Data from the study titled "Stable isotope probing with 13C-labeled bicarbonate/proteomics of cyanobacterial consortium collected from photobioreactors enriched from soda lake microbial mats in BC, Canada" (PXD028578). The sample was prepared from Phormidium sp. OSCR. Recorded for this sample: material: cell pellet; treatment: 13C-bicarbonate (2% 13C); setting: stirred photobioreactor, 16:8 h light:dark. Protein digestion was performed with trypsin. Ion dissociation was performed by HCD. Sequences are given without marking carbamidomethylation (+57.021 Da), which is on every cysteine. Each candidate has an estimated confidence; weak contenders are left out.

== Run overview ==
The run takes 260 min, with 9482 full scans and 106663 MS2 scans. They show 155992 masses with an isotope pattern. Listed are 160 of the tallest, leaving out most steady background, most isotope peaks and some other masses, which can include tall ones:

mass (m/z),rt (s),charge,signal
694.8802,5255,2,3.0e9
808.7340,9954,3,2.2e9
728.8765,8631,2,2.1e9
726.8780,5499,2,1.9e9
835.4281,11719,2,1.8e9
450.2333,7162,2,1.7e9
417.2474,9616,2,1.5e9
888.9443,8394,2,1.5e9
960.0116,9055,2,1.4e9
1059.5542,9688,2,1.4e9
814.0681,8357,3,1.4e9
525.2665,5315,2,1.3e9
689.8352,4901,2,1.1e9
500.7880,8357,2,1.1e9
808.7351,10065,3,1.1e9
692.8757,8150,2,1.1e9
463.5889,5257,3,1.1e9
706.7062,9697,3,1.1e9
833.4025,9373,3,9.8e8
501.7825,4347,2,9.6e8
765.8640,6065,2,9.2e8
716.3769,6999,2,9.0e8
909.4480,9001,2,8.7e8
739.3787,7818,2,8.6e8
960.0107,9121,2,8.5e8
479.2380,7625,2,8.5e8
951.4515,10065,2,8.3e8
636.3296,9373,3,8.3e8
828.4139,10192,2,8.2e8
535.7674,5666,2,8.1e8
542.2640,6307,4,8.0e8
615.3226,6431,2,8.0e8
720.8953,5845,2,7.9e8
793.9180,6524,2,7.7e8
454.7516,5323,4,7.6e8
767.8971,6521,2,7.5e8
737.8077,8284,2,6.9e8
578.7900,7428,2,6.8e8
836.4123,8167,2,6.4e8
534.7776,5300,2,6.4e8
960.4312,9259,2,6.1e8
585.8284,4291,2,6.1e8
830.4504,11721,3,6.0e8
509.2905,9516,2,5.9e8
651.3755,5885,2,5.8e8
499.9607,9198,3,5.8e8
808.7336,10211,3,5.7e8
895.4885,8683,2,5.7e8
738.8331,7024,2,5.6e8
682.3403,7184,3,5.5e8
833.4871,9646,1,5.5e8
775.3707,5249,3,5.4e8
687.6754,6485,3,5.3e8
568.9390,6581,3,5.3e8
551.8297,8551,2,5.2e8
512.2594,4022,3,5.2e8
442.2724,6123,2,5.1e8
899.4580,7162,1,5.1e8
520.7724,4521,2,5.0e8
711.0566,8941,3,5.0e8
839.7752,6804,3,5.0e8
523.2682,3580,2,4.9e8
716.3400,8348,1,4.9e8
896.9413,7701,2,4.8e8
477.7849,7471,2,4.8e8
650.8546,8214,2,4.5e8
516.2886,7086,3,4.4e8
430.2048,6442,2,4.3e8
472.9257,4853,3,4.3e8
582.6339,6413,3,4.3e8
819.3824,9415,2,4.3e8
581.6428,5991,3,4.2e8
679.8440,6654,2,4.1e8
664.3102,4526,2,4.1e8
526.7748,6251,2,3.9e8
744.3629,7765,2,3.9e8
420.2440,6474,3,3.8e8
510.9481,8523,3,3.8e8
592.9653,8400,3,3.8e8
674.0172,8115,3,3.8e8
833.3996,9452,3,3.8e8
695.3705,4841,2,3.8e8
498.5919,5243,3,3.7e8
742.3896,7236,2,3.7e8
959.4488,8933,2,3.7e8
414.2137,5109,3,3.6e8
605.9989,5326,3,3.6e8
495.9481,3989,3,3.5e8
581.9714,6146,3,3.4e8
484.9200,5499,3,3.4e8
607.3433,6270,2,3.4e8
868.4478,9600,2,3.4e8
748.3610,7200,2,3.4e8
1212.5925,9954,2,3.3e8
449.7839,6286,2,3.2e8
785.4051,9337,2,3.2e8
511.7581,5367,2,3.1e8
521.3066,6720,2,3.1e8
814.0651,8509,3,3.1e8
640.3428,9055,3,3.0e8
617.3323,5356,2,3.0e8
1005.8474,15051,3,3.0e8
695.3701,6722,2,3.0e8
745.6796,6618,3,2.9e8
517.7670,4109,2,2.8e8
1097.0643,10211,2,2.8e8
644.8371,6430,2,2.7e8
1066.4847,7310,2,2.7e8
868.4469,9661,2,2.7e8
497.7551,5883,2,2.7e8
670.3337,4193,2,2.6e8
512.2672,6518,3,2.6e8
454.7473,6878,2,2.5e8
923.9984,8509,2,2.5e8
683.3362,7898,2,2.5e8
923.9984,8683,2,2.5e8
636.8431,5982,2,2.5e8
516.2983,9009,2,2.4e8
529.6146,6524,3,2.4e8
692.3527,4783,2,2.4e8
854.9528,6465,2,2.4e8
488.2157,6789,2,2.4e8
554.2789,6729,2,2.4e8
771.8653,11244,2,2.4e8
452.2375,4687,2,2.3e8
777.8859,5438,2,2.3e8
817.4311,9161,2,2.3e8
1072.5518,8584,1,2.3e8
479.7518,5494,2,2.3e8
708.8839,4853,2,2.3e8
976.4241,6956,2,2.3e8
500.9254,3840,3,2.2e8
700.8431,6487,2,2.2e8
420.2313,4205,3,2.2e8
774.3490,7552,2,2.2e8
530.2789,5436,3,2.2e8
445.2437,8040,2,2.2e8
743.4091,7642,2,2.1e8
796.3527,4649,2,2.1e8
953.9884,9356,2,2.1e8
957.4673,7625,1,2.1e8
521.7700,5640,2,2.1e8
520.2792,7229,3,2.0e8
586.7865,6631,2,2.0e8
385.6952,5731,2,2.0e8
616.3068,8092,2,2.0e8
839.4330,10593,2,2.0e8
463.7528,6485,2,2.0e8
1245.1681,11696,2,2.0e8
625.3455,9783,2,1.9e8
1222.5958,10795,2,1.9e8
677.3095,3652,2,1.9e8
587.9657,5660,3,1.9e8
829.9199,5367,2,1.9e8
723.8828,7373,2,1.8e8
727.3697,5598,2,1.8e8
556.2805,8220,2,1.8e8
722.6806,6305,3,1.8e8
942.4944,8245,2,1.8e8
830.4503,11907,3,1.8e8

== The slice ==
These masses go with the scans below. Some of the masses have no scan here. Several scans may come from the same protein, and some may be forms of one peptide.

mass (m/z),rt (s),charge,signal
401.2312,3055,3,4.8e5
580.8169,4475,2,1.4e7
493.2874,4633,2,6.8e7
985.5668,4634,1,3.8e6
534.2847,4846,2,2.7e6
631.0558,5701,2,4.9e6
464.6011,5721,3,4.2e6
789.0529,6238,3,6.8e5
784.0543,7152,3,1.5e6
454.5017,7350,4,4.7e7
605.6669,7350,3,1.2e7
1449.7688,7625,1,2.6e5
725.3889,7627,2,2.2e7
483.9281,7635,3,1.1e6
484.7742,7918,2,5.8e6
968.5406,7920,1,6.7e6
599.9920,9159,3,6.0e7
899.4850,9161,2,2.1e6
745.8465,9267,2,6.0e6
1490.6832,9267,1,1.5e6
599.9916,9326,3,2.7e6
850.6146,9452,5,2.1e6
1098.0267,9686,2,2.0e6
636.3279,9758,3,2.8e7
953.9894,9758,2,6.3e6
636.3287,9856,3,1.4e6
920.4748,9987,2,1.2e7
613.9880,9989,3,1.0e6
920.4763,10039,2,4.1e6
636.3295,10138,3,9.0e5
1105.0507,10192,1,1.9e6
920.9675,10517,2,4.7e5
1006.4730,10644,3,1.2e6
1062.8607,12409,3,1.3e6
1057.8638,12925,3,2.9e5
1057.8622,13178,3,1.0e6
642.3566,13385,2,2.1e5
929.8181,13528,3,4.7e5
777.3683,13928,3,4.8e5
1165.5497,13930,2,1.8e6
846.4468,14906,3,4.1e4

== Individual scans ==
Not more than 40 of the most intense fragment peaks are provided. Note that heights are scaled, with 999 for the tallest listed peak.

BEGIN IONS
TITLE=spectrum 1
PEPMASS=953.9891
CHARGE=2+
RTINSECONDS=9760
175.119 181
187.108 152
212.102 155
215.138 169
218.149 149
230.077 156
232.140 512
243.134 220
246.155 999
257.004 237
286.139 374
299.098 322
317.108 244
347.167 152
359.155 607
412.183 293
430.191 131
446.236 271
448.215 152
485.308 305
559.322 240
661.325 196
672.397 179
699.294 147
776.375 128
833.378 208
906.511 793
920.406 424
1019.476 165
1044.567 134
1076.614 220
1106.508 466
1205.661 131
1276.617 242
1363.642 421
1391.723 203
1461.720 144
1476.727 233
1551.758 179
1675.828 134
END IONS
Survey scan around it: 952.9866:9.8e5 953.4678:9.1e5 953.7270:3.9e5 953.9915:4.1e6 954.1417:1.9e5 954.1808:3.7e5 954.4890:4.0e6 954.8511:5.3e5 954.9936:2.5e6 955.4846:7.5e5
Candidates, best first:
1) ELLCGEEGLPHLIVDGR	99%
Fragment ions: y1 175.119; y2 232.140; y3 347.167; y4 446.236; y5 559.322; y6 672.397; y8 906.511; y10 1076.614; y11 1205.661; y13 1391.723; y14 1551.758; y14^2+ 776.375; b2 243.134; b13 1461.720; b15 1675.828; a2 215.138

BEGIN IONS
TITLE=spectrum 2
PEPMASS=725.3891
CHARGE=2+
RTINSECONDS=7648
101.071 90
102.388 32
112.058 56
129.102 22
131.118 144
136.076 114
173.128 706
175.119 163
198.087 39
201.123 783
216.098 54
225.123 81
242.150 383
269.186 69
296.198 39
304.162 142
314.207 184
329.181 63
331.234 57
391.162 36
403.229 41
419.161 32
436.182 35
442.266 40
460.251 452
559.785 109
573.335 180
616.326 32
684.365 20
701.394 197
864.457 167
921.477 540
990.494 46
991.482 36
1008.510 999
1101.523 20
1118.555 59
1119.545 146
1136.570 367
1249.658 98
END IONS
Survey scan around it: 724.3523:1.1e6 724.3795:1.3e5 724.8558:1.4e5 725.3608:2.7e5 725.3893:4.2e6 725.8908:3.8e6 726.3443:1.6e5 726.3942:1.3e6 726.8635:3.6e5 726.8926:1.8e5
Candidates, best first:
1) SLLQSGYQIGVER	99%
Fragment ions: y1 175.119; y2 304.162; y3 403.229; y4 460.251; y5 573.335; y6 701.394; y7 864.457; y8 921.477; y9 1008.510; y10 1136.570; y11 1249.658; b2 201.123; b3 314.207; b4 442.266; y6-17 684.365; y9-18 990.494; y9-17 991.482; y10-18 1118.555; y10-17 1119.545; y10-18^2+ 559.785; y11-18^2+ 616.326; b3-18 296.198; a2 173.128; int QS-18 198.087; int QS 216.098; int LQ 242.150; int LQS 329.181; int QSGY 436.182; imm. Q 101.071; imm. Y 136.076

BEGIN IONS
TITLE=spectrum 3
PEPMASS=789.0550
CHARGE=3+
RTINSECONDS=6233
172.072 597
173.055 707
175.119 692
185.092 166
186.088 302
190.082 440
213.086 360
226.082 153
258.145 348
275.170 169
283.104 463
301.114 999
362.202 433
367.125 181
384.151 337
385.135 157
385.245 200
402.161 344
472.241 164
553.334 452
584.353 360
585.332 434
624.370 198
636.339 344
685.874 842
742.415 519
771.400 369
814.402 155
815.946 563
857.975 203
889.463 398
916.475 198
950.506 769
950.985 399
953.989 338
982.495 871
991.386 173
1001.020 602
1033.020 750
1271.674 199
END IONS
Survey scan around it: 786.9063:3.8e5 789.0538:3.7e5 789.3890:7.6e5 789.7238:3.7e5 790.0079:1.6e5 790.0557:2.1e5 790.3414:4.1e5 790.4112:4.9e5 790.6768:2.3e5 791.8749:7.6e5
Candidates, best first:
1) DGQTGEM[+15.9949]FIVQARPETVQSQK	99%
Fragment ions: y2 275.170; y3 362.202; y8 916.475; y11 1271.674; y11^2+ 636.339; y12^2+ 685.874; y13^2+ 742.415; y14^2+ 815.946; y15^2+ 889.463; y16^2+ 953.989; y17^2+ 982.495; y18^2+ 1033.020; b2 173.055; b3 301.114; b4 402.161; y2-17 258.145; y18-64^2+ 1001.020; b3-18 283.104; b4-18 384.151; b4-17 385.135; int GQ 186.088

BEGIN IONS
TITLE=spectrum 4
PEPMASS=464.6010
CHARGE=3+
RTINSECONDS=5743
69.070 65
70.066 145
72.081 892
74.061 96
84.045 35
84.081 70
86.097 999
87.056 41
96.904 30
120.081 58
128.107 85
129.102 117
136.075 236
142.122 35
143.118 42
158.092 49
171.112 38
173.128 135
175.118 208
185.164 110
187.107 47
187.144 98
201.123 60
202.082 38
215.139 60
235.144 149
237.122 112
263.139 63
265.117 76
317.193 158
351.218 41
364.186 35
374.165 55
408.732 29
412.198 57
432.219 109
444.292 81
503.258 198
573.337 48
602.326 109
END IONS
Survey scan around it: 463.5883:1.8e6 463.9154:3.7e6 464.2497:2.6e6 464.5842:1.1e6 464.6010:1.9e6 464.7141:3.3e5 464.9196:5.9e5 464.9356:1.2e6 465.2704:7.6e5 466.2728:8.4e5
Candidates, best first:
1) VTYVIDKEGIVR	99%
Fragment ions: y1 175.118; y4 444.292; y5 573.337; y6^2+ 351.218; y7^2+ 408.732; b2 201.123; b3 364.186; y1-17 158.092; a2 173.128; int GI-28 143.118; int GI 171.112; int YV-28 235.144; int TY-28 237.122; int YV 263.139; int TY 265.117; imm. V 72.081; imm. T 74.061; imm. E-18 84.045; imm. K-17 84.081; imm. L/I 86.097; imm. Y 136.075

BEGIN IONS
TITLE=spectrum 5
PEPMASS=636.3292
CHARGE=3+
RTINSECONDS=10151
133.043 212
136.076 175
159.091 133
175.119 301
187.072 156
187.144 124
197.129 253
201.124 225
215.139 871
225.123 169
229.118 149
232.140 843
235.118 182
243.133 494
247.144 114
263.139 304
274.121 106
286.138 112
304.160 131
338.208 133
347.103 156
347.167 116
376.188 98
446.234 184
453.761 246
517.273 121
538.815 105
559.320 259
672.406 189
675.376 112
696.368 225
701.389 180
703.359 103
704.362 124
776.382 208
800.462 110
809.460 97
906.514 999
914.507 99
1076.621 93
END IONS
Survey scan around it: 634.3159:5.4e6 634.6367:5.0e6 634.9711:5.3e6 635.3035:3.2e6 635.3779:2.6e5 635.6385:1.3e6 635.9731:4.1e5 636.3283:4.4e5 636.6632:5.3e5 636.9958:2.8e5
The same neutral mass as scan 1, in a different charge state, but 7 min later. Shared peaks include that scan's y2, y3, y4, y5, y6, y8, y10 and y14^2+.
Candidates, best first:
1) ELLCGEEGLPHLIVDGR	99%
Fragment ions: y1 175.119; y2 232.140; y3 347.167; y4 446.234; y5 559.320; y6 672.406; y7 809.460; y8 906.514; y8^2+ 453.761; y10 1076.621; y10^2+ 538.815; y13^2+ 696.368; y14^2+ 776.382; b2 243.133; b2-18 225.123; b3-18 338.208; a2 215.139; int GE 187.072; int PH 235.118; int LC 274.121; int CGE 347.103; imm. C(cam) 133.043

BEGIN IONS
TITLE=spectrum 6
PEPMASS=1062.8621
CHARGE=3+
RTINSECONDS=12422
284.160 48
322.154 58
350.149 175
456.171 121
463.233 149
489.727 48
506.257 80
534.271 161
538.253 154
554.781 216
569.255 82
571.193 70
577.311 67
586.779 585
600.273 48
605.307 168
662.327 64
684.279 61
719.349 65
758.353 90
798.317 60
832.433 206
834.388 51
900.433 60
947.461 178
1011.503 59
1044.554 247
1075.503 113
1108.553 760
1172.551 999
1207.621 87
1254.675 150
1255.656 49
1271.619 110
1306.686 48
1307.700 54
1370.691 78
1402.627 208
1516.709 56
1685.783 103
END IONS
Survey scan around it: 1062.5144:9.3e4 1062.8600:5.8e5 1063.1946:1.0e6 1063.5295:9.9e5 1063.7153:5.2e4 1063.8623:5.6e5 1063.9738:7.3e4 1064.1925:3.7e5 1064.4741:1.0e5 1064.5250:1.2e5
Candidates, best first:
1) YWLAAGGIDPDQEISTIVVPPPQMVAN[+0.9840]M[+15.9949]R selected as M+1	60%
2) YWLAAGGIDPDQ[+0.9840]EISTIVVPPPQMVANM[+15.9949]R selected as M+1	10%
3) YWLAAGGIDPDQEISTIVVPPPQ[+0.9840]MVANM[+15.9949]R selected as M+1	10%
4) YWLAAGGIDPDQEISTIVVPPPQMVANM[+15.9949]R selected as M+2	5%
Deamidation and a 13C precursor both add about 1 Da.
Fragment ions for the leading candidate: y2 322.154; b2 350.149; b3 463.233; b4 534.271; b5 605.307; b6 662.327; b7 719.349; b8 832.433; b9 947.461; a5 577.311

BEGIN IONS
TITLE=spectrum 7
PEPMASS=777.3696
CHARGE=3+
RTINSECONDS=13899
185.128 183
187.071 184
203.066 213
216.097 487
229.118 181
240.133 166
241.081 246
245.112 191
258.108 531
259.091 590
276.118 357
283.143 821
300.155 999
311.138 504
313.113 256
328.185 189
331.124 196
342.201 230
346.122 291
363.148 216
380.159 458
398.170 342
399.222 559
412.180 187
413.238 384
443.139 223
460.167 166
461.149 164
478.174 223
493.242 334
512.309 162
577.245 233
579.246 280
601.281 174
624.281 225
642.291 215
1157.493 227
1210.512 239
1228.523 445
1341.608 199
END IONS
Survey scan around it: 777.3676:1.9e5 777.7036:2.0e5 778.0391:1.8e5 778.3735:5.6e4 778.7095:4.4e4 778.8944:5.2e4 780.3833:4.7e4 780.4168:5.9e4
Candidates, best first:
1) YFSIMSEGGQGALIDALVDSQE	90%
Fragment ions: y2 276.118; y3 363.148; y4 478.174; y5 577.245; b2 311.138; b3 398.170; b5 642.291; b11 1157.493; b12 1228.523; b13 1341.608; y2-18 258.108; y2-17 259.091; y3-17 346.122; y4-18 460.167; y4-17 461.149; b3-18 380.159; b4-18 493.242; b5-18 624.281; b12-18 1210.512; a2 283.143; int AL 185.128; int EG 187.071; int DS 203.066; int SQ 216.097; int ID 229.118; int IDA 300.155; int DSQ-18 313.113; int LVD 328.185; int DSQ 331.124; int LID 342.201; int DALV 399.222; int ALID 413.238

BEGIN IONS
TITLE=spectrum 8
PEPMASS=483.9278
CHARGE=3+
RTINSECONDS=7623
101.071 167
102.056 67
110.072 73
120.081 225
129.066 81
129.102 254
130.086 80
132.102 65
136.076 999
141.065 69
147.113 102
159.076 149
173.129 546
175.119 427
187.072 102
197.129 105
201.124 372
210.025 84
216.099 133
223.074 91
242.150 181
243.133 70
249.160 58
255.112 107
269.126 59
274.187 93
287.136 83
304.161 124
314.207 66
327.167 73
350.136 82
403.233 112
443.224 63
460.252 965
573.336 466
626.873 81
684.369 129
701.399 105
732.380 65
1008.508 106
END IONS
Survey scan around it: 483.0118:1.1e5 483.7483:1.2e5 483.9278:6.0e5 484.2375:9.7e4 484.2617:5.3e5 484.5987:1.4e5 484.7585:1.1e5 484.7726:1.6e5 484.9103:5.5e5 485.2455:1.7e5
Same neutral mass as scan 2, at another charge and at about the same time. Shared peaks include that scan's b3, y1, y2, y3, y4, y5, y6 and y9.
Candidates, best first:
1) SLLQSGYQIGVER	99%
Fragment ions: y1 175.119; y2 304.161; y3 403.233; y4 460.252; y5 573.336; y6 701.399; y9 1008.508; b2 201.124; b3 314.207; y2-17 287.136; y4-17 443.224; y6-17 684.369; a2 173.129; int QS 216.099; int LQ 242.150; imm. Q 101.071; imm. E 102.056; imm. Y 136.076

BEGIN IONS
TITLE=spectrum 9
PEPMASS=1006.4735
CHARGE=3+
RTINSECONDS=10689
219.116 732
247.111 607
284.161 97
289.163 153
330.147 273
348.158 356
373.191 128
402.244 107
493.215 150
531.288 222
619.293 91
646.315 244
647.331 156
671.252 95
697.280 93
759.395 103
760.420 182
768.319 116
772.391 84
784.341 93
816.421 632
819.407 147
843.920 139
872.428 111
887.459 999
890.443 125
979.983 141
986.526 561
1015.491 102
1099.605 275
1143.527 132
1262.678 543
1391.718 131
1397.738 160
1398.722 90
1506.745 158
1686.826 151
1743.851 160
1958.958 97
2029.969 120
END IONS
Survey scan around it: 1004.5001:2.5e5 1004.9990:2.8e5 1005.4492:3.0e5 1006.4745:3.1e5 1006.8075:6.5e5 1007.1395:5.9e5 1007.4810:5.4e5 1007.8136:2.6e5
Candidates, best first: unassigned

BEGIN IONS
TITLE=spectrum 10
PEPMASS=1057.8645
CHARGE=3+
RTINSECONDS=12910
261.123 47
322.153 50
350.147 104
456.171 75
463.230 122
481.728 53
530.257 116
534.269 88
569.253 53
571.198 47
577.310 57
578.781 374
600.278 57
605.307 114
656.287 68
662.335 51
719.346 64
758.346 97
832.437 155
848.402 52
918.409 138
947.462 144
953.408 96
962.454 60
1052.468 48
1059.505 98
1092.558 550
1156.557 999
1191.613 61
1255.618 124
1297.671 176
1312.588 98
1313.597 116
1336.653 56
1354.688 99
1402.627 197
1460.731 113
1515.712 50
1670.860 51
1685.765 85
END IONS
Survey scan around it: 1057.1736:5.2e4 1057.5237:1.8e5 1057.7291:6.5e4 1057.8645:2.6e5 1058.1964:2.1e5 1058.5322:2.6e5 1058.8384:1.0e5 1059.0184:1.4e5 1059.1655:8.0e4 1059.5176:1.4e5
Candidates, best first:
1) YWLAAGGIDPDQEISTIVVPPPQMVAN[+0.9840]MR selected as M+2	30%
2) YWLAAGGIDPDQ[+0.9840]EISTIVVPPPQMVANMR selected as M+2	20%
3) YWLAAGGIDPDQEISTIVVPPPQ[+0.9840]MVANMR selected as M+2	20%
4) YWLAAGGIDPDQEISTIVVPPPQMVANMR selected as M+3	10%
5) something else	20%
Deamidation and a 13C precursor both add about 1 Da.
Fragment ions for the leading candidate: b2 350.147; b3 463.230; b4 534.269; b5 605.307; b6 662.335; b7 719.346; b8 832.437; b9 947.462; a2 322.153; a5 577.310

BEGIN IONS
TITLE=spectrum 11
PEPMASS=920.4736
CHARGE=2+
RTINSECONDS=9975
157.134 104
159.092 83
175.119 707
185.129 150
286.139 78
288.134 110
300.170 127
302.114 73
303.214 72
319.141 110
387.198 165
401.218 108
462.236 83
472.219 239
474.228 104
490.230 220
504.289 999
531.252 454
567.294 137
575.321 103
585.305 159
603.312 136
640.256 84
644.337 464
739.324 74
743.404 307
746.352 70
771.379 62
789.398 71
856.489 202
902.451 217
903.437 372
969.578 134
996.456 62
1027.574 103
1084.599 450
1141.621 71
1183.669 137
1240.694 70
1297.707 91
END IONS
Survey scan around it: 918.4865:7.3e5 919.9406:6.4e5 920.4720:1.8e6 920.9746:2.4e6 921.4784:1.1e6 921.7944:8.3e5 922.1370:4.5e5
Candidates, best first:
1) LAEDNNVDLLVLGSPDR	99%
Fragment ions: y1 175.119; y3 387.198; y4 474.228; y5 531.252; y6 644.337; y7 743.404; y8 856.489; y9 969.578; y10 1084.599; y11 1183.669; y12 1297.707; b2 185.129; b6-17 640.256; b7-17 739.324; a2 157.134

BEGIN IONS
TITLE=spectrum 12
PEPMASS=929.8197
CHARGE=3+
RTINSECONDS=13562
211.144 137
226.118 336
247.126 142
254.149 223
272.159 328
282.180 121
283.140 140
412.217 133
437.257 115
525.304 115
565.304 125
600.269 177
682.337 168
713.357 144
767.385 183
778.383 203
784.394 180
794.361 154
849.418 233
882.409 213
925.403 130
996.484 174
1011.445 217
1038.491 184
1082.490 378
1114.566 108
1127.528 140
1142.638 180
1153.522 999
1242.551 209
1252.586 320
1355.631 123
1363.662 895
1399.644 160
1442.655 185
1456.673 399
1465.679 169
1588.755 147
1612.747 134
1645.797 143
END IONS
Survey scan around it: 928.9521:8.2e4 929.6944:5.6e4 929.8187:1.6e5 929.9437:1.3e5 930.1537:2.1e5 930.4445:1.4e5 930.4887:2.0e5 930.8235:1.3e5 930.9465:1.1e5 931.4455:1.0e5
Candidates, best first:
1) SAASLLTSLANLGPQPIAAEDMAQYVR	90%
Fragment ions: y3 437.257; y4 565.304; y6 767.385; y7 882.409; y8 1011.445; y9 1082.490; y10 1153.522; y12 1363.662; y12^2+ 682.337; y14 1588.755; y15 1645.797; b12 1142.638; y21-17^2+ 1114.566; b5-18 412.217; b6-18 525.304; int PI 211.144; int PQ 226.118; int ASL-18 254.149; int ASL 272.159; int PIA 282.180; int GPQ 283.140

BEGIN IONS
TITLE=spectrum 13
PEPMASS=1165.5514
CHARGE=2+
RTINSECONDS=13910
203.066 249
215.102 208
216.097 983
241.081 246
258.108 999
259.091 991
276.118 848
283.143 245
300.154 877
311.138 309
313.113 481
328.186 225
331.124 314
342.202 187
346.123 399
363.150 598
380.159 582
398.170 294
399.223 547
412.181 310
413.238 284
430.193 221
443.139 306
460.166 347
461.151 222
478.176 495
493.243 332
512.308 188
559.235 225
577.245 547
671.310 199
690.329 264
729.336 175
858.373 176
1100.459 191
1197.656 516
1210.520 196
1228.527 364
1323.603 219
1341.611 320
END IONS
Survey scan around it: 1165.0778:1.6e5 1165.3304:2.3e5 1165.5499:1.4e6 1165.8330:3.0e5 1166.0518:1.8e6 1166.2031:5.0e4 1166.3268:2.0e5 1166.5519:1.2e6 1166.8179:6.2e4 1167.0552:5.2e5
Same neutral mass as scan 7, in a different charge state and at about the same time. Recurring here: scan 7's b2, b3, b12, b13, y2, y3, y4 and y5.
Candidates, best first:
1) YFSIMSEGGQGALIDALVDSQE	99%
Fragment ions: y2 276.118; y3 363.150; y4 478.176; y5 577.245; y6 690.329; b2 311.138; b3 398.170; b7 858.373; b10 1100.459; b12 1228.527; b13 1341.611; y2-18 258.108; y2-17 259.091; y3-17 346.123; y4-18 460.166; y4-17 461.151; y5-18 559.235; b3-18 380.159; b4-18 493.243; b12-18 1210.520; b13-18 1323.603; a2 283.143; int DS 203.066; int VD 215.102; int SQ 216.097; int IDA 300.154; int DSQ-18 313.113; int LVD 328.186; int DSQ 331.124; int LID 342.202; int DALV 399.223; int ALID 413.238; int VDSQ 430.193

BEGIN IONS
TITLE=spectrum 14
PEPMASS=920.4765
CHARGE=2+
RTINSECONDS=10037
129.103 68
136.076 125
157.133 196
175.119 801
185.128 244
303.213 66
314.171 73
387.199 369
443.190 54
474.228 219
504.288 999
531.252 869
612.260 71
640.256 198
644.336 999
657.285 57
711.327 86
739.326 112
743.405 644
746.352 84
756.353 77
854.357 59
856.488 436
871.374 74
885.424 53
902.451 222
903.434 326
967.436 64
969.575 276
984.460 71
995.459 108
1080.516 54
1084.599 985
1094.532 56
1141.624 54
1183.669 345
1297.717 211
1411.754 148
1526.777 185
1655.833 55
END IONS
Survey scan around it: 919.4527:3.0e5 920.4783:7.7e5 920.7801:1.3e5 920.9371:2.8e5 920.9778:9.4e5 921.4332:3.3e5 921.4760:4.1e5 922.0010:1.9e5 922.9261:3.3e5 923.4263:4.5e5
Same precursor as scan 11. The peaks in common include that scan's y5, y6, y7, y8, y9, y10, y11 and y12.
Candidates, best first:
1) LAEDNNVDLLVLGSPDR	99%
Fragment ions: y1 175.119; y3 387.199; y4 474.228; y5 531.252; y6 644.336; y7 743.405; y8 856.488; y9 969.575; y10 1084.599; y11 1183.669; y12 1297.717; y13 1411.754; y14 1526.777; y15 1655.833; b2 185.128; b3 314.171; b6 657.285; b7 756.353; b8 871.374; b9 984.460; b6-17 640.256; b7-17 739.326; b8-17 854.357; b9-17 967.436; b10-17 1080.516; a2 157.133; int DNNV 443.190

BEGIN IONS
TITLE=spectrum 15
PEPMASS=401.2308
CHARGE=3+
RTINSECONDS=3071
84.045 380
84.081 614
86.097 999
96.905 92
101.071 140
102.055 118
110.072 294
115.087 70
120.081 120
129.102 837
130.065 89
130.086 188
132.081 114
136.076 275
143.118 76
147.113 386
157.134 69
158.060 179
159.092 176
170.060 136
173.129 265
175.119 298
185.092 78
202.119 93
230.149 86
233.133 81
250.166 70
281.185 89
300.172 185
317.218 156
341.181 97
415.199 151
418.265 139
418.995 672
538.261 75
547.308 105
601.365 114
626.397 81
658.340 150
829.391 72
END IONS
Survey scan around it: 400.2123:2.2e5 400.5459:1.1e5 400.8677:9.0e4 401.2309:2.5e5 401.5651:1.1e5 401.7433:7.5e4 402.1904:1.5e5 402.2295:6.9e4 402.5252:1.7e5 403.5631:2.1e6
Candidates, best first:
1) TKPSIQETGIK	99%
Fragment ions: y1 147.113; y3 317.218; y4 418.265; y5 547.308; b2 230.149; y1-18 129.102; y1-17 130.086; y6-17 658.340; imm. E-18 84.045; imm. K-17 84.081; imm. L/I 86.097; imm. Q 101.071; imm. E 102.055

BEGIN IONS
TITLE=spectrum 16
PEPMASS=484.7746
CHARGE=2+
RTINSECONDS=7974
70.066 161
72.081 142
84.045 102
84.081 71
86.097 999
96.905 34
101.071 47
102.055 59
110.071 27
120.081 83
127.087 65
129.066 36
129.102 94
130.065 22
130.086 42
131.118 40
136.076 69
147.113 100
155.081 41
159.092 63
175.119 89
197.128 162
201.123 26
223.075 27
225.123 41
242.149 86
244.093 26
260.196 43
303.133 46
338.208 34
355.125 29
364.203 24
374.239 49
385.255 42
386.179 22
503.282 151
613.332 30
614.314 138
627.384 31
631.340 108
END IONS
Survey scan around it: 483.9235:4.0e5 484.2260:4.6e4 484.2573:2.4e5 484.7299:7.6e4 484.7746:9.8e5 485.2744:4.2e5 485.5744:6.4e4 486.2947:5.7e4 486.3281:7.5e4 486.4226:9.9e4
Candidates, best first:
1) [-17.0265]-QILQENLK	98%
Fragment ions: y1 147.113; y2 260.196; y3 374.239; y4 503.282; y5 631.340; b2 225.123; b3 338.208; y1-18 129.102; y1-17 130.086; y5-18 613.332; y5-17 614.314; y6-17^2+ 364.203; a1 84.045; a2 197.128; int LQ 242.149; int EN 244.093; imm. K-17 84.081; imm. L/I 86.097; imm. Q 101.071; imm. E 102.055

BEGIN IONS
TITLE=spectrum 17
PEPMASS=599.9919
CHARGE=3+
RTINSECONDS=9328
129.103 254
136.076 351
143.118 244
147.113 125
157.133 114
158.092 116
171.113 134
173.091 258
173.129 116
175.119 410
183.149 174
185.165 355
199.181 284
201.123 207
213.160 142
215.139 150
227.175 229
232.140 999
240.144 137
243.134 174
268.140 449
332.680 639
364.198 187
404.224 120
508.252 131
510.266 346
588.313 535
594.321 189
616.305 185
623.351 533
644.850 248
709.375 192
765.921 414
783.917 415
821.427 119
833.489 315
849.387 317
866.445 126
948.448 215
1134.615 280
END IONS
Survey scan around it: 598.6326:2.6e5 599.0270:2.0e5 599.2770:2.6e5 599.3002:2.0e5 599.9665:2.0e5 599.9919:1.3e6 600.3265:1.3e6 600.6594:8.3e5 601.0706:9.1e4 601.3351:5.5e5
Candidates, best first:
1) [-17.0265]-QRLELPIVSDRFEGR	99%
Fragment ions: y1 175.119; y2 232.140; y4 508.252; y5^2+ 332.680; y10^2+ 588.313; y11^2+ 644.850; y12^2+ 709.375; y13^2+ 765.921; b2 268.140; b4 510.266; b5 623.351; b7 833.489; b10 1134.615; b13^2+ 783.917; y1-17 158.092; y7-17 849.387; y8-17 948.448; b3-17 364.198; a2 240.144; precursor-17^3+ 594.321; int IV-28 185.165; int IV 213.160; int LE-28 215.139; int LE 243.134

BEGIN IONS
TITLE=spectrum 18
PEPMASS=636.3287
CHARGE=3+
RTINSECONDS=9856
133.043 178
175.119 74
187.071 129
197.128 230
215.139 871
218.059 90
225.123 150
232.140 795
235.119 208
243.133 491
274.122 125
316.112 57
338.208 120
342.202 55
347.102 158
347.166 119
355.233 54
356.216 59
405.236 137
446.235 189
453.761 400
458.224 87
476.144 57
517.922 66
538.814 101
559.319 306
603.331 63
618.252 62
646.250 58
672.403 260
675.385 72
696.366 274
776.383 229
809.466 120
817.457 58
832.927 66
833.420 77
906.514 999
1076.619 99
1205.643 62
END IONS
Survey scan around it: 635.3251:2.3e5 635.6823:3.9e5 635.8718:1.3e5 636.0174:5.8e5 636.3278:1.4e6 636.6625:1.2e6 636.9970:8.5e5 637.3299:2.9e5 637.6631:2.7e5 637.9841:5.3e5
Same neutral mass as scan 1, in a different charge state, but 2 min later. Recurring here: scan 1's y2, y3, y4, y5, y6, y8, y10 and y14^2+.
Candidates, best first:
1) ELLCGEEGLPHLIVDGR	99%
Fragment ions: y1 175.119; y2 232.140; y3 347.166; y4 446.235; y5 559.319; y6 672.403; y7 809.466; y7^2+ 405.236; y8 906.514; y8^2+ 453.761; y10 1076.619; y10^2+ 538.814; y11^2+ 603.331; y13^2+ 696.366; y14^2+ 776.383; y14^3+ 517.922; y15^2+ 832.927; b2 243.133; b3 356.216; b2-18 225.123; b3-18 338.208; a2 215.139; int GE 187.071; int CG 218.059; int PH 235.119; int LC 274.122; int GEE 316.112; int CGE 347.102; int CGEE 476.144; int PHLIVD 675.385; imm. C(cam) 133.043

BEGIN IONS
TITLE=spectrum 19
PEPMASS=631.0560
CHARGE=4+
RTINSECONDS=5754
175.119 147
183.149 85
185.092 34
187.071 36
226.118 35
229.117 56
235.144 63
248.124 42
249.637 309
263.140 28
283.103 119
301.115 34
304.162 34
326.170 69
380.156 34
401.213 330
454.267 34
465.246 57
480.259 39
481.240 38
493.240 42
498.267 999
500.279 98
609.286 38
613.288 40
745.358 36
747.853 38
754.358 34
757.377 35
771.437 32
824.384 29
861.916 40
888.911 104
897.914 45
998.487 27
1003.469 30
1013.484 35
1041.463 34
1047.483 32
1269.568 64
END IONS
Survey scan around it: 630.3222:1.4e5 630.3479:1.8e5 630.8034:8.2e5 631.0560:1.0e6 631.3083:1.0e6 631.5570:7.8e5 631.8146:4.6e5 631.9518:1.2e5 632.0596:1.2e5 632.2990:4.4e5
Candidates, best first:
1) EGNPIDKPIYNHETGELDPPER selected as M+1	90%
Fragment ions: y1 175.119; y2 304.162; y3 401.213; y4 498.267; y4^2+ 249.637; y5 613.288; y9 1013.484; b2 187.071; b3 301.115; b16^2+ 897.914; y4-18 480.259; y4-17 481.240; b3-18 283.103; b4-18 380.156; b5-18 493.240; b13-18^2+ 745.358; b15-18^2+ 824.384; b16-18^2+ 888.911; int ID 229.117; int PID 326.170; int PIDK 454.267

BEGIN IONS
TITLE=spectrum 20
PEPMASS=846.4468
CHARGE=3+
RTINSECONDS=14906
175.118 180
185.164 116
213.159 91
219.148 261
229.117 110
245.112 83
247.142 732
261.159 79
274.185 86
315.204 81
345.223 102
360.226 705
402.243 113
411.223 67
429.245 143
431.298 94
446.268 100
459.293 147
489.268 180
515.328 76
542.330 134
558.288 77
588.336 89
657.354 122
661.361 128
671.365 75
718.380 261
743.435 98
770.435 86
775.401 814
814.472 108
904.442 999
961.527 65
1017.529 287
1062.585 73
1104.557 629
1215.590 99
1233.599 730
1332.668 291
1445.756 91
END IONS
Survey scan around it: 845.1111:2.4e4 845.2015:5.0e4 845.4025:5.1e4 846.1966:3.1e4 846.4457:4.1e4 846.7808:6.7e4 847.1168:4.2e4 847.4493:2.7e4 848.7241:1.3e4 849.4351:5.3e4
Candidates, best first:
1) LETLIEAIENEGYTFADLIGAVR	90%
Fragment ions: y1 175.118; y2 274.185; y3 345.223; y4 402.243; y5 515.328; y7 743.435; y8 814.472; y9 961.527; y10 1062.585; b7 770.435

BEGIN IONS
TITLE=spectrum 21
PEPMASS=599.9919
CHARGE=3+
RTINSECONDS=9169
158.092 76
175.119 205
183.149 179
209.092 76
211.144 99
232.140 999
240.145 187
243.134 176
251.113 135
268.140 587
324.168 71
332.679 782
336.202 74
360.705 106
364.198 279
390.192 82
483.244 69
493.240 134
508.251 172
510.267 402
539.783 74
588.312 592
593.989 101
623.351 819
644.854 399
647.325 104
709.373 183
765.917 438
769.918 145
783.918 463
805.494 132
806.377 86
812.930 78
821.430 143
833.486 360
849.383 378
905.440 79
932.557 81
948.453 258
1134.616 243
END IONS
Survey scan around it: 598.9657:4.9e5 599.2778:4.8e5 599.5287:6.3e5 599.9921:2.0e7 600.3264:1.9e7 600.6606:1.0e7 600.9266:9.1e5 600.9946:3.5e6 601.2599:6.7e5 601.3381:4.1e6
Same precursor as scan 17, but 3 min earlier. The peaks in common include scan 17's y1, y2, y4, y5^2+, y10^2+, y11^2+, y12^2+ and y13^2+.
Candidates, best first:
1) [-17.0265]-QRLELPIVSDRFEGR	99%
Fragment ions: y1 175.119; y2 232.140; y4 508.251; y5^2+ 332.679; y6^2+ 390.192; y8^2+ 483.244; y9^2+ 539.783; y10^2+ 588.312; y11^2+ 644.854; y12^2+ 709.373; y13^2+ 765.917; b2 268.140; b4 510.267; b5 623.351; b6^2+ 360.705; b7 833.486; b8 932.557; b10 1134.616; b13^2+ 783.918; y1-17 158.092; y5-17 647.325; y5-17^2+ 324.168; y7-17 849.383; y8-17 948.453; b2-17 251.113; b3-17 364.198; b4-17 493.240; a2 240.145; a7 805.494; precursor-18^3+ 593.989; int LP-28 183.149; int LP 211.144; int LE 243.134

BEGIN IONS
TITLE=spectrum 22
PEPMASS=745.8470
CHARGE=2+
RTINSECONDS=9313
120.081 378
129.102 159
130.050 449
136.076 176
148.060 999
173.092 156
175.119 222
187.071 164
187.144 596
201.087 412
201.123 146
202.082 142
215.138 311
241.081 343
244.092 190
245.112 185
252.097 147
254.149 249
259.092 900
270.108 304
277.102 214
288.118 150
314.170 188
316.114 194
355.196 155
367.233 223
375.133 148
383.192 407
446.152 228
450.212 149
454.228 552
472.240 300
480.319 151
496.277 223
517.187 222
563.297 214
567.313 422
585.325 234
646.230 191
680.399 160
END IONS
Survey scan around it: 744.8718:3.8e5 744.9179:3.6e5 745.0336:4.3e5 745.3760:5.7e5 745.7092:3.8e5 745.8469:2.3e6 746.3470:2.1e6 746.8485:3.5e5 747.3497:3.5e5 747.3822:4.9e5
Candidates, best first:
1) EASIALLSNEDAEE	90%
Fragment ions: y1 148.060; y2 277.102; b2 201.087; b3 288.118; b5 472.240; b6 585.325; y1-18 130.050; y2-18 259.092; b3-18 270.108; b4-18 383.192; b5-18 454.228; b6-18 567.313; b7-18 680.399; a2 173.092; int DA 187.071; int SI 201.123; int SN 202.082; int NE 244.092; int EDA 316.114; int SNED 446.152

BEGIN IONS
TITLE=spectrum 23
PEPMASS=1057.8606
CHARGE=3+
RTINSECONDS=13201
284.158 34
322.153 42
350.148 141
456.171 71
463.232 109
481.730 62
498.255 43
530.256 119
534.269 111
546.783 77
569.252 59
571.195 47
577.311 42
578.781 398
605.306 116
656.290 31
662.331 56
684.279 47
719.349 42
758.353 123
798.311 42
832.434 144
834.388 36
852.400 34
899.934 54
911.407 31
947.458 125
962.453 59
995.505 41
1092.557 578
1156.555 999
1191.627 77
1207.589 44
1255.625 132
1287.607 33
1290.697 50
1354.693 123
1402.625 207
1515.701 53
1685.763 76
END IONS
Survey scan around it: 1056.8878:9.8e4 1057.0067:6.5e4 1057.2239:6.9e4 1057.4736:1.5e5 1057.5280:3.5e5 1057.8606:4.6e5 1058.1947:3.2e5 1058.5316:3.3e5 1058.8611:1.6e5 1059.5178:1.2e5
Candidates, best first:
1) YWLAAGGIDPDQEISTIVVPPPQMVAN[+0.9840]MR selected as M+2	45%
2) YWLAAGGIDPDQEISTIVVPPPQ[+0.9840]MVANMR selected as M+2	20%
3) YWLAAGGIDPDQEISTIVVPPPQMVANMR selected as M+3	10%
4) YWLAAGGIDPDQ[+0.9840]EISTIVVPPPQMVANMR selected as M+2	5%
5) something else	20%
Deamidation and a 13C precursor both add about 1 Da.
Fragment ions for the leading candidate: b2 350.148; b3 463.232; b4 534.269; b5 605.306; b6 662.331; b7 719.349; b8 832.434; b9 947.458; b12 1287.607; a2 322.153; a5 577.311

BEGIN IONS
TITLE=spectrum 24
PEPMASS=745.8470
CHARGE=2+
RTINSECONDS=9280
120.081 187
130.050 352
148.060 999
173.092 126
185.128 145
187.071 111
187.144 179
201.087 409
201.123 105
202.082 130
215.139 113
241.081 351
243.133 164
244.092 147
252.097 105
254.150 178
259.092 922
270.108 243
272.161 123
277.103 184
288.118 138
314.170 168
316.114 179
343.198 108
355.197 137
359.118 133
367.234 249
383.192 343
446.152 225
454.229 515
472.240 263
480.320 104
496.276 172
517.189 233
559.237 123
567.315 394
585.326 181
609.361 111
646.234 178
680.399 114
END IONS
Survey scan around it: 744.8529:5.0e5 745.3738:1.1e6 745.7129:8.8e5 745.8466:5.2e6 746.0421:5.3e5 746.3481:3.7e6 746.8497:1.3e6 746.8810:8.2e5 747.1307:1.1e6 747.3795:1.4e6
Same precursor as scan 22. The peaks in common include scan 22's b2, b3, b5, b6, y1 and y2.
Candidates, best first:
1) EASIALLSNEDAEE	90%
Fragment ions: y1 148.060; y2 277.103; b2 201.087; b3 288.118; b5 472.240; b6 585.326; y1-18 130.050; y2-18 259.092; b3-18 270.108; b4-18 383.192; b5-18 454.229; b6-18 567.315; b7-18 680.399; a2 173.092; int IA 185.128; int DA 187.071; int SI 201.123; int SN 202.082; int NE 244.092; int ASI-18 254.150; int ASI 272.161; int EDA 316.114; int ASIA 343.198; int NED 359.118; int SNED 446.152

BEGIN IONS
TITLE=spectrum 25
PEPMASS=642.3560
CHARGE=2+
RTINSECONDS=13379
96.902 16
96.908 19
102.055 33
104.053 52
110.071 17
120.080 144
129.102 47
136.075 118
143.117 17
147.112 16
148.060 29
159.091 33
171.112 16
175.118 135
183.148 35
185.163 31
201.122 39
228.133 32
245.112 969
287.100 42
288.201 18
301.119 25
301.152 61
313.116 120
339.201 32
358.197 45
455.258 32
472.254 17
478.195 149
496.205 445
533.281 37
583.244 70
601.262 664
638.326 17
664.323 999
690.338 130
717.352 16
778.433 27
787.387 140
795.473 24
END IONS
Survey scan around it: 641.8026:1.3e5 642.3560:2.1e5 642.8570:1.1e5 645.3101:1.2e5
Candidates, best first:
1) AGLNVGAVLMLPE	70%
2) something else	30%
Fragment ions: y1 148.060; y2 245.112; y3 358.197; b5 455.258; b9 795.473; int VGA 228.133; imm. E 102.055; imm. M 104.053

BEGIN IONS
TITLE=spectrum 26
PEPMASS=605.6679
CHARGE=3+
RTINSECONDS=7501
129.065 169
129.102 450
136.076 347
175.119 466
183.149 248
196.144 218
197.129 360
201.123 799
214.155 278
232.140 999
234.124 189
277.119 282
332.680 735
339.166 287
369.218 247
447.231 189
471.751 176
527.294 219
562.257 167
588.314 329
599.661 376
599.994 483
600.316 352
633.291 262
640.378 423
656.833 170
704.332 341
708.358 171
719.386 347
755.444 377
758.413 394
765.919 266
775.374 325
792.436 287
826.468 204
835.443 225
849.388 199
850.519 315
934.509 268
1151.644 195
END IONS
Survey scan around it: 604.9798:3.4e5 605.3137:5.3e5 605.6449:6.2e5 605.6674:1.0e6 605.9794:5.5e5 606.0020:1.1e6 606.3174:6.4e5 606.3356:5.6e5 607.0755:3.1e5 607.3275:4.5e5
Compared with scan 17, the neutral mass is about 17.03 Da heavier. Shared peaks include scan 17's y1, y2, y5^2+, y10^2+ and y13^2+. Moved by the same mass, divided by the ion's charge: scan 17's b4 to 527.294, b5 to 640.378, b7 to 850.519, b10 to 1151.644, b13^2+ to 792.436.
Candidates, best first:
1) QRLELPIVSDRFEGR	99%
Fragment ions: y1 175.119; y2 232.140; y5^2+ 332.680; y10^2+ 588.314; y13^2+ 765.919; b4 527.294; b5 640.378; b6^2+ 369.218; b7 850.519; b10 1151.644; b13^2+ 792.436; y7-17 849.388; y14-17^2+ 835.443; b12-17^2+ 719.386; precursor-18^3+ 599.661; precursor-17^3+ 599.994; int FE 277.119

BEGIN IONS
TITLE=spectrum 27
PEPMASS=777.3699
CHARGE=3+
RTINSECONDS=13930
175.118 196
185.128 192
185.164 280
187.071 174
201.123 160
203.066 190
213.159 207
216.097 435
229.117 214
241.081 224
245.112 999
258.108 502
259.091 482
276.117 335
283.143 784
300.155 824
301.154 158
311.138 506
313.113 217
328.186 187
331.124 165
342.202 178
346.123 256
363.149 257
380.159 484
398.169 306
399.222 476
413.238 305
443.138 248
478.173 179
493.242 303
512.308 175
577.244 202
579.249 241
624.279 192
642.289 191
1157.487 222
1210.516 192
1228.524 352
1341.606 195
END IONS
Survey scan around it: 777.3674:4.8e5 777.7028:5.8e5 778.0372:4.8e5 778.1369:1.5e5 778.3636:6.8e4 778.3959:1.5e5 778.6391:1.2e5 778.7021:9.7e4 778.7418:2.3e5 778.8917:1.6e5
Same neutral mass as scan 13, in a different charge state and at about the same time. Recurring here: scan 13's b2, b3, b12, b13, y2, y3, y4 and y5.
Candidates, best first:
1) YFSIMSEGGQGALIDALVDSQE	90%
Fragment ions: y2 276.117; y3 363.149; y4 478.173; y5 577.244; b2 311.138; b3 398.169; b5 642.289; b11 1157.487; b12 1228.524; b13 1341.606; y2-18 258.108; y2-17 259.091; y3-17 346.123; b3-18 380.159; b4-18 493.242; b5-18 624.279; b12-18 1210.516; a2 283.143; int AL 185.128; int LV-28 185.164; int EG 187.071; int SI 201.123; int DS 203.066; int LV 213.159; int SQ 216.097; int ID 229.117; int IDA 300.155; int DSQ-18 313.113; int LVD 328.186; int DSQ 331.124; int LID 342.202; int DALV 399.222; int ALID 413.238

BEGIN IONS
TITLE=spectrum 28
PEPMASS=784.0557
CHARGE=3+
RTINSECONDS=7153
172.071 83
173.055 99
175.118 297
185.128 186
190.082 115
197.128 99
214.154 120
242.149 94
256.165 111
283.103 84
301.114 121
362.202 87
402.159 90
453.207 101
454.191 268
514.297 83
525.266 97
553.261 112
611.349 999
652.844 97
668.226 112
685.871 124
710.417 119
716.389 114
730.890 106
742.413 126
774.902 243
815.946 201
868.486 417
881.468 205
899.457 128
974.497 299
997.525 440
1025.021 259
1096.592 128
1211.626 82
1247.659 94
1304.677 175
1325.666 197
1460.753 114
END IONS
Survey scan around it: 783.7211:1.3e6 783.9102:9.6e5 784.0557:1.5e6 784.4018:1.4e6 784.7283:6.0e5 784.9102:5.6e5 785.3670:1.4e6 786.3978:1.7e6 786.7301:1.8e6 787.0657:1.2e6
Candidates, best first:
1) DGQTGEMFIVQARPETVQSQK selected as M+1	90%
Fragment ions: y3 362.202; y12^2+ 685.871; y13^2+ 742.413; y14^2+ 815.946; y15^2+ 881.468; y17^2+ 974.497; y18^2+ 1025.021; b2 173.055; b3 301.114; b4 402.159; b3-18 283.103

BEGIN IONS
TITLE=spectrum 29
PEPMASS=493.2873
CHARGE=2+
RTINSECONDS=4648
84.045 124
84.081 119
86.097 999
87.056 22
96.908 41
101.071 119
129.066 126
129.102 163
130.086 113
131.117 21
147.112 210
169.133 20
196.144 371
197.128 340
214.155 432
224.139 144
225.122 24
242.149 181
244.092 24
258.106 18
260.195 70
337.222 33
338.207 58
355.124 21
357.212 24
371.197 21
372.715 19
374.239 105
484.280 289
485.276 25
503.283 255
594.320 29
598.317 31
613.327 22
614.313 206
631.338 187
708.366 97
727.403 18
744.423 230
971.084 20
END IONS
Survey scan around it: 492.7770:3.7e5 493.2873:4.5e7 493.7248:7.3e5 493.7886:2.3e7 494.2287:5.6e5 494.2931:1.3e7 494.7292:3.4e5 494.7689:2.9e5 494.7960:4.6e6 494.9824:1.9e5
Against scan 16, this peptide measures about 17.03 Da heavier. The peaks in common include scan 16's y1, y2, y3, y4 and y5. Moved by the same mass: that scan's b2 to 242.149.
Candidates, best first:
1) QILQENLK	98%
Fragment ions: y1 147.112; y2 260.195; y3 374.239; y4 503.283; y5 631.338; y6 744.423; y6^2+ 372.715; b2 242.149; y1-18 129.102; y1-17 130.086; y3-17 357.212; y4-18 485.276; y5-18 613.327; y5-17 614.313; y6-17 727.403; b2-18 224.139; b2-17 225.122; b3-18 337.222; b3-17 338.207; b5-18 594.320; b6-18 708.366; a1 101.071; a2 214.155; precursor-18^2+ 484.280; int EN 244.092; int QE 258.106; imm. E-18 84.045; imm. K-17 84.081; imm. L/I 86.097; imm. N 87.056

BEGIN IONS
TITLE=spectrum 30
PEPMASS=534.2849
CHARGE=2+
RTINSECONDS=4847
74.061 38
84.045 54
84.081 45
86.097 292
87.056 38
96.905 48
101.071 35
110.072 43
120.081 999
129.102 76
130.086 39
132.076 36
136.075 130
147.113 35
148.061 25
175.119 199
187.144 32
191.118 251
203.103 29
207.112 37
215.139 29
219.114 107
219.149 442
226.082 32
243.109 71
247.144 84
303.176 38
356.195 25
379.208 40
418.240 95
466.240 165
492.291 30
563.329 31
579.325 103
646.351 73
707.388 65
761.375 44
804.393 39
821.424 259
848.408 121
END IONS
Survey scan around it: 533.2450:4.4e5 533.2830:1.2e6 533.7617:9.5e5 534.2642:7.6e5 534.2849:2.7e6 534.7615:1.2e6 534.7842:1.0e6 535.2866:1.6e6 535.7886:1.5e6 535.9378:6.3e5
Candidates, best first:
1) FVNQIYQR	99%
Fragment ions: y1 175.119; y2 303.176; y3 466.240; y4 579.325; y5 707.388; y6 821.424; b2 247.144; y6-17 804.393; a2 219.149; int NQ 243.109; int NQI 356.195; imm. Q-17 84.045; imm. L/I 86.097; imm. N 87.056; imm. Q 101.071; imm. F 120.081; imm. Y 136.075

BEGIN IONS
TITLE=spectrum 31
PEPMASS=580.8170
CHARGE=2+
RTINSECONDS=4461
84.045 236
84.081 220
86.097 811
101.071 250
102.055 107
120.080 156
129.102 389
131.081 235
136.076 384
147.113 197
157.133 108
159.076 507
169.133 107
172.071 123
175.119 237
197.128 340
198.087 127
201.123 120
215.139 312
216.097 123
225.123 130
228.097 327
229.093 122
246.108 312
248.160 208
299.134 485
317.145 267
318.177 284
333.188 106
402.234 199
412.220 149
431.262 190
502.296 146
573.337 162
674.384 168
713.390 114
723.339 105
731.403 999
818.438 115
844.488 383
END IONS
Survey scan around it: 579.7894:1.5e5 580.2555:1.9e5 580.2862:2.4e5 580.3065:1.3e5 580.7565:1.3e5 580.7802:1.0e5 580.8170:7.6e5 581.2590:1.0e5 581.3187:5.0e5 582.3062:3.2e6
Candidates, best first:
1) TGSALGTAALGNK	99%
Fragment ions: y1 147.113; y3 318.177; y4 431.262; y5 502.296; y6 573.337; y7 674.384; y8 731.403; y9 844.488; b2 159.076; b3 246.108; b4 317.145; y1-18 129.102; y8-18 713.390; b3-18 228.097; b4-18 299.134; b5-18 412.220; a2 131.081; int GN 172.071; int GSA-18 198.087; int GSA 216.097; imm. K-17 84.081; imm. L/I 86.097

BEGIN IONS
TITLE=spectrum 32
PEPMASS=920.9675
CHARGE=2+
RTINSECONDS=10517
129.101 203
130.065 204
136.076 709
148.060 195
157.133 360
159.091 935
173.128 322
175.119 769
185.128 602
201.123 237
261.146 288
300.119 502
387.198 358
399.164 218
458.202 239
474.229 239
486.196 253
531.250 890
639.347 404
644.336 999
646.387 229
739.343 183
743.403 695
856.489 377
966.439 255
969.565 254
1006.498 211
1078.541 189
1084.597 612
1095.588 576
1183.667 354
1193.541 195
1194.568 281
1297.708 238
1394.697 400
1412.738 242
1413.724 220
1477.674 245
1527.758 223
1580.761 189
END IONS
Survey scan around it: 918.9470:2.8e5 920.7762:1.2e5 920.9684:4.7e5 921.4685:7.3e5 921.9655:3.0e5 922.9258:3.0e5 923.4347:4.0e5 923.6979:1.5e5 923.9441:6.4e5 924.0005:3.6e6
Compared with scan 14, the neutral mass is about 0.98 Da heavier. The peaks in common include that scan's y5, y6, y7, y8, y9, y10, y11 and y12. Moved by the same mass: scan 14's y13 to 1412.738, y14 to 1527.758.
Candidates, best first:
1) LAEDN[+0.9840]NVDLLVLGSPDR	95%
Fragment ions: y1 175.119; y3 387.198; y4 474.229; y5 531.250; y6 644.336; y7 743.403; y8 856.489; y9 969.565; y10 1084.597; y11 1183.667; y12 1297.708; y13 1412.738; y14 1527.758; b2 185.128; a2 157.133; int SPD 300.119

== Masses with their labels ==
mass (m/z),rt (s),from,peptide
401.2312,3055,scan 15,TKPSIQETGIK
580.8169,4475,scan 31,TGSALGTAALGNK
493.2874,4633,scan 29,QILQENLK
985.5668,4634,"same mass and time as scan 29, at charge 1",QILQENLK
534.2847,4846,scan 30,FVNQIYQR
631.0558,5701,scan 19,EGNPIDKPIYNHETGELDPPER selected as M+1
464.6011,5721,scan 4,VTYVIDKEGIVR
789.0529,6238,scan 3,DGQTGEM[+15.9949]FIVQARPETVQSQK
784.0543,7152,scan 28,DGQTGEMFIVQARPETVQSQK selected as M+1
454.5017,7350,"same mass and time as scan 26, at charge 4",QRLELPIVSDRFEGR
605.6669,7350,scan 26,QRLELPIVSDRFEGR
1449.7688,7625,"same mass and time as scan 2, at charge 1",SLLQSGYQIGVER
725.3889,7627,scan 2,SLLQSGYQIGVER
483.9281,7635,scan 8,SLLQSGYQIGVER
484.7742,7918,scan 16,[-17.0265]-QILQENLK
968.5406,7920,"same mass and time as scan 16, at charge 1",[-17.0265]-QILQENLK
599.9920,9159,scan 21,[-17.0265]-QRLELPIVSDRFEGR
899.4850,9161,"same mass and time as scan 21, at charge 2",[-17.0265]-QRLELPIVSDRFEGR
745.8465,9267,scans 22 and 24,EASIALLSNEDAEE
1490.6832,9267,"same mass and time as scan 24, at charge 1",EASIALLSNEDAEE
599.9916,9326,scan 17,[-17.0265]-QRLELPIVSDRFEGR
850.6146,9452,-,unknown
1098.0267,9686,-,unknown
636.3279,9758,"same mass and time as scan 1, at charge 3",ELLCGEEGLPHLIVDGR
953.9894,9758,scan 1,ELLCGEEGLPHLIVDGR
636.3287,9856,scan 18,ELLCGEEGLPHLIVDGR
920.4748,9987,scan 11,LAEDNNVDLLVLGSPDR
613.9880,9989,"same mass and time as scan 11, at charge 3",LAEDNNVDLLVLGSPDR
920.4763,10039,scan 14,LAEDNNVDLLVLGSPDR
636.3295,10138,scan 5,ELLCGEEGLPHLIVDGR
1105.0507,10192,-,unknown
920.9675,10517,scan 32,LAEDN[+0.9840]NVDLLVLGSPDR
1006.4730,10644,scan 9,unknown
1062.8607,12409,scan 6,YWLAAGGIDPDQEISTIVVPPPQMVAN[+0.9840]M[+15.9949]R selected as M+1 (uncertain)
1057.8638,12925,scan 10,YWLAAGGIDPDQEISTIVVPPPQMVAN[+0.9840]MR selected as M+2 (only a guess)
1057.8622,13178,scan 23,YWLAAGGIDPDQEISTIVVPPPQMVAN[+0.9840]MR selected as M+2 (only a guess)
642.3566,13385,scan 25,AGLNVGAVLMLPE (uncertain)
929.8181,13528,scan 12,SAASLLTSLANLGPQPIAAEDMAQYVR
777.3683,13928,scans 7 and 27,YFSIMSEGGQGALIDALVDSQE
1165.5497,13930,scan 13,YFSIMSEGGQGALIDALVDSQE
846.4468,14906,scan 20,LETLIEAIENEGYTFADLIGAVR